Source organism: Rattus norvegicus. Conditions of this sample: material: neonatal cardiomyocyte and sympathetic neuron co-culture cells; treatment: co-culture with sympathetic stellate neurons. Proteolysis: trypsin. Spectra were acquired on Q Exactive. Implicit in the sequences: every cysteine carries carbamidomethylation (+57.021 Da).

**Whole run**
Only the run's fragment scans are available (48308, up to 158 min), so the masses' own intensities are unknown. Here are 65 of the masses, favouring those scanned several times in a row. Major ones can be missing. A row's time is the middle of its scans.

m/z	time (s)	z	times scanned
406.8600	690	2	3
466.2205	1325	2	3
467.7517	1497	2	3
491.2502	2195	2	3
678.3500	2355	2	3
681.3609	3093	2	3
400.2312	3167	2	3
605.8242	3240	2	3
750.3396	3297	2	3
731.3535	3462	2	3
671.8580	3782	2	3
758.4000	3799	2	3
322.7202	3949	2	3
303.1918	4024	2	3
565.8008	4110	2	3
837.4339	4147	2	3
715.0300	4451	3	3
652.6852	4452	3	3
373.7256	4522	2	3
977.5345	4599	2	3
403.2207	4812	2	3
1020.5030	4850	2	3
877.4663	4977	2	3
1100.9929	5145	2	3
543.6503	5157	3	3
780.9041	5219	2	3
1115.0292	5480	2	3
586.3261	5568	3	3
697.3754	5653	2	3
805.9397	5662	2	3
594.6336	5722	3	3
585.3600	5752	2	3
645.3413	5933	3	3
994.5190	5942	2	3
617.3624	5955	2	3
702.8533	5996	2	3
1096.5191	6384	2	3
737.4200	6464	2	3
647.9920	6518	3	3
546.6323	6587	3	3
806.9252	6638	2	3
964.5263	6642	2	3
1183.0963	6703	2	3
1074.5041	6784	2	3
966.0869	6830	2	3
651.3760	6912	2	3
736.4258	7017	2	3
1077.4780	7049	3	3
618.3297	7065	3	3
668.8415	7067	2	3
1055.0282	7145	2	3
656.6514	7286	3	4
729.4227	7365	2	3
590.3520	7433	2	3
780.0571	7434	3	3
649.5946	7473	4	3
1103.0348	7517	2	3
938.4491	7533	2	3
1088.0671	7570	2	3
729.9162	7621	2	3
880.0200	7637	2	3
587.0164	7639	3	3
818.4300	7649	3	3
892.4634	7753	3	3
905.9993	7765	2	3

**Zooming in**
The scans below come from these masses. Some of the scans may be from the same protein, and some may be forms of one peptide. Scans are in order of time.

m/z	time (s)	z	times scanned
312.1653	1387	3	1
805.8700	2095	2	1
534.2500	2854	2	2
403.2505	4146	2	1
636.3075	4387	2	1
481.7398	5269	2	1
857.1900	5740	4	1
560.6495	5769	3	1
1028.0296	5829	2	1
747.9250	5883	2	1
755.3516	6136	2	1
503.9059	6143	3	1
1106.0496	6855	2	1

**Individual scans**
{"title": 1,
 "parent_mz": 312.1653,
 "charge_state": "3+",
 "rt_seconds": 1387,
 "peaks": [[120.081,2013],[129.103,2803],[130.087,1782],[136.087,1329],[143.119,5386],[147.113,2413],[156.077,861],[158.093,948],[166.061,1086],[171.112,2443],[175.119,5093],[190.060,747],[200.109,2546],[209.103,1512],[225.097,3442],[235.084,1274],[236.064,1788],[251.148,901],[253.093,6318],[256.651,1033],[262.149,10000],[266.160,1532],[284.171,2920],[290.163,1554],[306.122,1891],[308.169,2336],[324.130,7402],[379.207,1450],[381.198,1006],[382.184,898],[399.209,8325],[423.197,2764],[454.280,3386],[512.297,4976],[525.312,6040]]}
First choice: DHAVLHSR (confident)
Assigned peaks: 175.119 is y_1+ | 262.149 is y_2+ | 399.209 is y_3+ | 200.109 is y_3++ | 512.297 is y_4+ | 256.651 is y_4++ | 253.093 is b_2+ | 324.130 is b_3+ | 423.197 is b_4+ | 158.093 is y_1-NH3+ | 381.198 is y_3-H2O+ | 382.184 is y_3-NH3+ | 235.084 is b_2-H2O+ | 306.122 is b_3-H2O+ | 225.097 is a_2+ | 143.119 is AV-CO internal | 171.112 is AV internal | 209.103 is HA internal | 251.148 is LH internal | 308.169 is HAV internal

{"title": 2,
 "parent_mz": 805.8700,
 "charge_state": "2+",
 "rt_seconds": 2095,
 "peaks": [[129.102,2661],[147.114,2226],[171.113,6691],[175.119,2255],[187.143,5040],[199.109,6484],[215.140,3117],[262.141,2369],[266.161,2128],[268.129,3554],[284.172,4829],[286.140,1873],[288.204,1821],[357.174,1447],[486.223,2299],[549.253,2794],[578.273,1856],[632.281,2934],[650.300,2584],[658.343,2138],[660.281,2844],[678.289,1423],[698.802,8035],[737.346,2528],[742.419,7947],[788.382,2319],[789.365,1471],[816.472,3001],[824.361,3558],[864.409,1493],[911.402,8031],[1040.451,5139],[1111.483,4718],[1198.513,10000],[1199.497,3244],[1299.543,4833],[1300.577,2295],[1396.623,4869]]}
First choice: LTPTSAESSSTGTEDK (confident)
Assigned peaks: 147.114 is y_1+ | 262.141 is y_2+ | 549.253 is y_5+ | 650.300 is y_6+ | 824.361 is y_8+ | 911.402 is y_9+ | 1040.451 is y_10+ | 1111.483 is y_11+ | 1198.513 is y_12+ | 1299.543 is y_13+ | 1396.623 is y_14+ | 698.802 is y_14++ | 215.140 is b_2+ | 129.102 is y_1-H2O+ | 187.143 is a_2+ | 171.113 is TP-CO internal | 199.109 is TP internal | 268.129 is PTS-H2O internal | 286.140 is PTS internal | 486.223 is PTSAE internal

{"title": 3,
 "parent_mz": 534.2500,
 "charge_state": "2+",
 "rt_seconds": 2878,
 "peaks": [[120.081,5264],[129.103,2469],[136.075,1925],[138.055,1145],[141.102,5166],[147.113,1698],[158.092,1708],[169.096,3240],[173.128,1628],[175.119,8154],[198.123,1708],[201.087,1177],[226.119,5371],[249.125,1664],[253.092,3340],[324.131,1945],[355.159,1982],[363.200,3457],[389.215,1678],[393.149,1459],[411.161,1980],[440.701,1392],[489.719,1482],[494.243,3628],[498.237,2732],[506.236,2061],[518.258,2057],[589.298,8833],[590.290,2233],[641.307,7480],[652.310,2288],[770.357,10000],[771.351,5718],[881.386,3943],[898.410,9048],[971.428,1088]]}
First choice: APQEFMTSR as its M+1 isotope (confident)
Assigned peaks: 175.119 is y_1+ | 363.200 is y_3+ | 494.243 is y_4+ | 641.307 is y_5+ | 770.357 is y_6+ | 898.410 is y_7+ | 498.237 is y_8++ | 169.096 is b_2+ | 158.092 is y_1-NH3+ | 881.386 is y_7-NH3+ | 440.701 is y_7-H2O++ | 489.719 is y_8-NH3++ | 141.102 is a_2+ | 198.123 is PQ-CO internal | 226.119 is PQ internal | 355.159 is PQE internal | 120.081 is immonium F

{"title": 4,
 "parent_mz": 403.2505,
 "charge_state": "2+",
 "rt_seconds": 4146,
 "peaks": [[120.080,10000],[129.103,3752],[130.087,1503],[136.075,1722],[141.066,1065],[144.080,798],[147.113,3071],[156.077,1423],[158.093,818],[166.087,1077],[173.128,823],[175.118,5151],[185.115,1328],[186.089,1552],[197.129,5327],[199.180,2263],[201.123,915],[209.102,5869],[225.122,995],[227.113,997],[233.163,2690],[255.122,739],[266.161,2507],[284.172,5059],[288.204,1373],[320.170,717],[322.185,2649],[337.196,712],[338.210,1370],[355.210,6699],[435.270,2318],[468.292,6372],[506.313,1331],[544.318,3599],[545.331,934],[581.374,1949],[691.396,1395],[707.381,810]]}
First choice: (-17.03)-QLLLAHK (confident)
Assigned peaks: 147.113 is y_1+ | 284.172 is y_2+ | 355.210 is y_3+ | 468.292 is y_4+ | 581.374 is y_5+ | 225.122 is b_2+ | 338.210 is b_3+ | 129.103 is y_1-H2O+ | 130.087 is y_1-NH3+ | 266.161 is y_2-H2O+ | 337.196 is y_3-H2O+ | 197.129 is a_2+ | 322.185 is LAH internal | 435.270 is LLAH internal

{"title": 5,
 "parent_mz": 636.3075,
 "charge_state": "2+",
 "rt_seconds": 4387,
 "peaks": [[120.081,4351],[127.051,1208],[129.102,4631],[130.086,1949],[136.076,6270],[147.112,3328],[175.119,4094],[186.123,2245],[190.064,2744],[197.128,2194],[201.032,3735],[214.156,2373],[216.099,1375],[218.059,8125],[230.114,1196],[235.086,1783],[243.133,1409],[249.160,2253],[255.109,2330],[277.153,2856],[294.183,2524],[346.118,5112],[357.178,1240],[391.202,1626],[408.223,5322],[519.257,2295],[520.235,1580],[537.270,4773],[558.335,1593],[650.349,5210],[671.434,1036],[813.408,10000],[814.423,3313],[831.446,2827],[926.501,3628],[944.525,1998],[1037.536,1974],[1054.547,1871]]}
First choice: GCQIYLENFK (confident)
Assigned peaks: 147.112 is y_1+ | 294.183 is y_2+ | 408.223 is y_3+ | 537.270 is y_4+ | 650.349 is y_5+ | 813.408 is y_6+ | 926.501 is y_7+ | 1054.547 is y_8+ | 218.059 is b_2+ | 346.118 is b_3+ | 129.102 is y_1-H2O+ | 130.086 is y_1-NH3+ | 277.153 is y_2-NH3+ | 391.202 is y_3-NH3+ | 519.257 is y_4-H2O+ | 520.235 is y_4-NH3+ | 1037.536 is y_8-NH3+ | 190.064 is a_2+ | 243.133 is LE internal | 357.178 is LEN internal | 120.081 is immonium F | 136.076 is immonium Y

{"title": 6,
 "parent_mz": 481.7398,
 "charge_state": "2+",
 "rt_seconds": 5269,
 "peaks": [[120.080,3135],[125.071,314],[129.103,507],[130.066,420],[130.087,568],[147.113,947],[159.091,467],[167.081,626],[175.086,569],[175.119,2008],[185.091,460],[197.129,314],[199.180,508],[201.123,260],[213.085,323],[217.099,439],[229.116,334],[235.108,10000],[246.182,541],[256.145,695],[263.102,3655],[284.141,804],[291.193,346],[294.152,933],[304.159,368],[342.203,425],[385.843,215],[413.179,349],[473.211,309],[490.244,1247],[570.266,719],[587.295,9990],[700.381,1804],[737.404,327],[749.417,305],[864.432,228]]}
First choice: DFLPWER (confident)
Assigned peaks: 175.119 is y_1+ | 304.159 is y_2+ | 490.244 is y_3+ | 587.295 is y_4+ | 294.152 is y_4++ | 700.381 is y_5+ | 263.102 is b_2+ | 473.211 is y_3-NH3+ | 570.266 is y_4-NH3+ | 235.108 is a_2+ | 256.145 is PW-CO internal | 284.141 is PW internal | 120.080 is immonium F | 159.091 is immonium W

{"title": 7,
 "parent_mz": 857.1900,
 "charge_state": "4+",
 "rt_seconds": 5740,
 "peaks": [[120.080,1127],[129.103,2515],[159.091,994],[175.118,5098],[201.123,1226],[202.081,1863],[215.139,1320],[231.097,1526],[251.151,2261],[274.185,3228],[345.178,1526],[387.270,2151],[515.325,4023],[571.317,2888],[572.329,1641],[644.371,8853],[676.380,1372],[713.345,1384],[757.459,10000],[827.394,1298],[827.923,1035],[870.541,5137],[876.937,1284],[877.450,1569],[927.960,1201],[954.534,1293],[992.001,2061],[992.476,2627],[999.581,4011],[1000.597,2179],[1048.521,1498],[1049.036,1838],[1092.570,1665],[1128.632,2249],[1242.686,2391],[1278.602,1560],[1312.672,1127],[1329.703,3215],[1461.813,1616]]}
First choice: KTDKPRPEDKDDLDVTELSNEELLEQLVR as its M+1 isotope (confident)
Assigned peaks: 175.118 is y_1+ | 274.185 is y_2+ | 387.270 is y_3+ | 515.325 is y_4+ | 644.371 is y_5+ | 757.459 is y_6+ | 870.541 is y_7+ | 999.581 is y_8+ | 1128.632 is y_9+ | 1242.686 is y_10+ | 1329.703 is y_11+ | 345.178 is b_3+ | 713.345 is b_12++ | 827.394 is b_14++ | 876.937 is b_15++ | 992.001 is b_17++ | 1048.521 is b_18++ | 1312.672 is y_11-NH3+ | 827.923 is y_14-H2O++ | 1049.036 is y_18-H2O++ | 201.123 is VT internal | 202.081 is SN internal | 231.097 is TE internal

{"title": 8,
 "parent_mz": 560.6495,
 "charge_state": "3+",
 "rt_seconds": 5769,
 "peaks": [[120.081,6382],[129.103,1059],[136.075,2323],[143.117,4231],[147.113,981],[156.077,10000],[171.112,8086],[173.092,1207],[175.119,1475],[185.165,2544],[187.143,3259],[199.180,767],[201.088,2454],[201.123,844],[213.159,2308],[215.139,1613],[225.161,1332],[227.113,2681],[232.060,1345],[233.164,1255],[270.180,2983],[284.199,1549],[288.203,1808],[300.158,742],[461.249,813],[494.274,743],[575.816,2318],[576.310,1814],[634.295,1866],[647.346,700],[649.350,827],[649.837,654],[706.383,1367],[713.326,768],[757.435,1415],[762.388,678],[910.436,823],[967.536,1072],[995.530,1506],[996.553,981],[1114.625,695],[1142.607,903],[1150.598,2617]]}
First choice: VAVLFPALRPGGFQAH (probable)
Assigned peaks: 156.077 is y_1+ | 227.113 is y_2+ | 713.326 is y_7+ | 1150.598 is y_11+ | 575.816 is y_11++ | 649.350 is y_12++ | 171.112 is b_2+ | 270.180 is b_3+ | 143.117 is a_2+ | 185.165 is VL-CO internal | 213.159 is VL internal | 120.081 is immonium F

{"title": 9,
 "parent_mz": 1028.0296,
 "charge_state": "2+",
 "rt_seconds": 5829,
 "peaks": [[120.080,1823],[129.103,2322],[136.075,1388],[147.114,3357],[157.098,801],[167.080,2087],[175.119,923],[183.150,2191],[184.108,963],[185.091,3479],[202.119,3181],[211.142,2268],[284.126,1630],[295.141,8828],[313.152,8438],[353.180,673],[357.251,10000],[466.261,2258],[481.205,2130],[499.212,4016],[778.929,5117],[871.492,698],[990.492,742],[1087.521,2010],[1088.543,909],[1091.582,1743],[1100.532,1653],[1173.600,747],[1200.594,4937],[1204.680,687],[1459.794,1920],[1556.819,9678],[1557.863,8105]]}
First choice: ADPSQPPSALGYTWNIPIK (probable)
Assigned peaks: 147.114 is y_1+ | 357.251 is y_3+ | 871.492 is y_7+ | 1091.582 is y_9+ | 1204.680 is y_10+ | 1459.794 is y_13+ | 1556.819 is y_14+ | 778.929 is y_14++ | 284.126 is b_3+ | 499.212 is b_5+ | 129.103 is y_1-H2O+ | 481.205 is b_5-H2O+ | 157.098 is PS-CO internal | 167.080 is PS-H2O internal | 183.150 is IP-CO internal | 185.091 is PS internal | 211.142 is IP internal | 295.141 is PSQ-H2O internal | 313.152 is PSQ internal | 353.180 is PPSA internal | 136.075 is immonium Y

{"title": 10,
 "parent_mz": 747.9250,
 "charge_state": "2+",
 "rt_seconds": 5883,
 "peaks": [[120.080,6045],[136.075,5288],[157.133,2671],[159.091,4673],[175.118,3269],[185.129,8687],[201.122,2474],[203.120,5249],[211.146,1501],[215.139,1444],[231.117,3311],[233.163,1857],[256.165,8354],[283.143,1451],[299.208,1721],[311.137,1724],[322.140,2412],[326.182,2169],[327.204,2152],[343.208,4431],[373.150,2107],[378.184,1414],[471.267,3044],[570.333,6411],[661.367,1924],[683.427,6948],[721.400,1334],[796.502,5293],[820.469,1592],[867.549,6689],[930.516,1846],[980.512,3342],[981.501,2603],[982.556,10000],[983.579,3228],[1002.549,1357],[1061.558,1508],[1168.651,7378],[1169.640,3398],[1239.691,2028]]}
First choice: LAAAWDALIVQPAR (confident)
Assigned peaks: 175.118 is y_1+ | 343.208 is y_3+ | 471.267 is y_4+ | 570.333 is y_5+ | 683.427 is y_6+ | 796.502 is y_7+ | 867.549 is y_8+ | 982.556 is y_9+ | 1168.651 is y_10+ | 1239.691 is y_11+ | 185.129 is b_2+ | 256.165 is b_3+ | 327.204 is b_4+ | 326.182 is y_3-NH3+ | 157.133 is a_2+ | 299.208 is a_4+ | 373.150 is AWD internal | 159.091 is immonium W

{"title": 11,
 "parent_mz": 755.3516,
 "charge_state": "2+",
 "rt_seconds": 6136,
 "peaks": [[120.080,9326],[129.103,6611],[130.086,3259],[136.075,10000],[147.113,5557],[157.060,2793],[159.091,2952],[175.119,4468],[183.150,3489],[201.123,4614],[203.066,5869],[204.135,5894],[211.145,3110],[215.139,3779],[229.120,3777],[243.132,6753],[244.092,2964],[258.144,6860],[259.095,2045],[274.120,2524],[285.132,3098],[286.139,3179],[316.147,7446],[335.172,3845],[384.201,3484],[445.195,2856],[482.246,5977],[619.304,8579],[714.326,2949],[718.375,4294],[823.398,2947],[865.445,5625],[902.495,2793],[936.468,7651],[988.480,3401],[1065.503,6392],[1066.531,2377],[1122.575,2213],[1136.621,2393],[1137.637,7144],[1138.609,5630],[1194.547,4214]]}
First choice: SDLEEAFVHFMGK (confident)
Assigned peaks: 147.113 is y_1+ | 204.135 is y_2+ | 335.172 is y_3+ | 482.246 is y_4+ | 619.304 is y_5+ | 718.375 is y_6+ | 865.445 is y_7+ | 936.468 is y_8+ | 1065.503 is y_9+ | 1194.547 is y_10+ | 203.066 is b_2+ | 316.147 is b_3+ | 445.195 is b_4+ | 129.103 is y_1-H2O+ | 130.086 is y_1-NH3+ | 201.123 is DL-CO internal | 229.120 is DL internal | 259.095 is EE internal | 384.201 is FVH internal | 120.080 is immonium F

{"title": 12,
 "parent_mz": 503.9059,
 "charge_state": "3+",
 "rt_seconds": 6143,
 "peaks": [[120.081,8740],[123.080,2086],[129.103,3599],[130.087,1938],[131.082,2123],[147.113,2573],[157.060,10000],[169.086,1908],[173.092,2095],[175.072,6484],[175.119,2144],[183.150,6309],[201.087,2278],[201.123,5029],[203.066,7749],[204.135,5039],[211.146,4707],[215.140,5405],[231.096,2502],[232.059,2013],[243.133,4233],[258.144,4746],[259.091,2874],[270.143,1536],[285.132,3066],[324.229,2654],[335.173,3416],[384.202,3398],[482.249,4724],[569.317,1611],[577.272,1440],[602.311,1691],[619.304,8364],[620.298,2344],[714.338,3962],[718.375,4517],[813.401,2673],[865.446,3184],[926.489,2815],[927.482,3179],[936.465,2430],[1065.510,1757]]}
Same neutral mass as scan 11, at another charge and at about the same time. Recurring here: that scan's y_2+, y_3+, y_4+, y_5+, y_6+, y_7+, y_8+ and y_9+.
First choice: SDLEEAFVHFMGK (confident)
Assigned peaks: 147.113 is y_1+ | 204.135 is y_2+ | 335.173 is y_3+ | 482.249 is y_4+ | 619.304 is y_5+ | 718.375 is y_6+ | 865.446 is y_7+ | 936.465 is y_8+ | 1065.510 is y_9+ | 203.066 is b_2+ | 129.103 is y_1-H2O+ | 130.087 is y_1-NH3+ | 175.072 is a_2+ | 384.202 is FVH internal | 120.081 is immonium F
Likely co-fragmented peptide: SGILPILVHCLER/3 at m/z 502.95, with 175.119 is y_1+ | 258.144 is b_3+ | 714.338 is y_5+ | 813.401 is y_6+ | 926.489 is y_7+

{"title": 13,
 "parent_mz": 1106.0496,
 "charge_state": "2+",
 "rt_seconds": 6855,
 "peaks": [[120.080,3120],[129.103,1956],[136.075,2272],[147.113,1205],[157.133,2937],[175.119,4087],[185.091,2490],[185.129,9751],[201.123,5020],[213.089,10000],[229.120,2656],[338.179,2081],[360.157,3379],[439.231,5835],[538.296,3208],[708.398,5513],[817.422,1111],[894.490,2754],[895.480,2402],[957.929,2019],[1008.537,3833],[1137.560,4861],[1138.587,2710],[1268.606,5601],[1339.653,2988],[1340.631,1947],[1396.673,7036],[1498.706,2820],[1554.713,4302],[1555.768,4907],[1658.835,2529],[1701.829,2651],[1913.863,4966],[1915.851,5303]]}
First choice: IAIPDFGTGAMENWGLVTYR (confident)
Assigned peaks: 175.119 is y_1+ | 338.179 is y_2+ | 439.231 is y_3+ | 538.296 is y_4+ | 708.398 is y_6+ | 894.490 is y_7+ | 1008.537 is y_8+ | 1137.560 is y_9+ | 1268.606 is y_10+ | 1339.653 is y_11+ | 1396.673 is y_12+ | 1554.713 is y_14+ | 1701.829 is y_15+ | 1913.863 is y_17+ | 185.129 is b_2+ | 157.133 is a_2+ | 185.091 is PD-CO internal | 201.123 is VT internal | 213.089 is PD internal | 360.157 is PDF internal | 120.080 is immonium F | 136.075 is immonium Y

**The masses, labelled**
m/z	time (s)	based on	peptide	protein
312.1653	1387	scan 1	DHAVLHSR	Adpgk
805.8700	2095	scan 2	LTPTSAESSSTGTEDK	Sqstm1
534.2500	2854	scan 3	APQEFMTSR as its M+1 isotope	Adpgk
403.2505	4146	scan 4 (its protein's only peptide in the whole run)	(-17.03)-QLLLAHK	Atf2 (rests on one peptide)
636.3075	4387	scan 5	GCQIYLENFK	Enpep
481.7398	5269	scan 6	DFLPWER	Enpep
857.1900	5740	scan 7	KTDKPRPEDKDDLDVTELSNEELLEQLVR as its M+1 isotope	Tmpo
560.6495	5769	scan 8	VAVLFPALRPGGFQAH	Sqstm1
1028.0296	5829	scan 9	ADPSQPPSALGYTWNIPIK	Enpep
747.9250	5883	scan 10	LAAAWDALIVQPAR	Adpgk
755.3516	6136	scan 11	SDLEEAFVHFMGK	Adpgk
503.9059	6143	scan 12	SDLEEAFVHFMGK	Adpgk
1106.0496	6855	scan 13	IAIPDFGTGAMENWGLVTYR	Enpep

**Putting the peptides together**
- Scans 1, 3, 10, 11 and 12: 4 peptides of ADP-dependent glucokinase (Adpgk, G3V784). These scans cover residues 57-70, 105-125 and 429-437 of its 496 residues.
- Scans 2 and 8: 2 peptides of Sequestosome-1 (Sqstm1, O08623). These scans cover residues 49-64 and 265-280 of its 439 residues.
- Scans 5, 6, 9 and 13: 4 peptides of Glutamyl aminopeptidase (Enpep, P50123). These scans cover residues 341-360, 493-502, 558-576 and 679-685 of its 945 residues.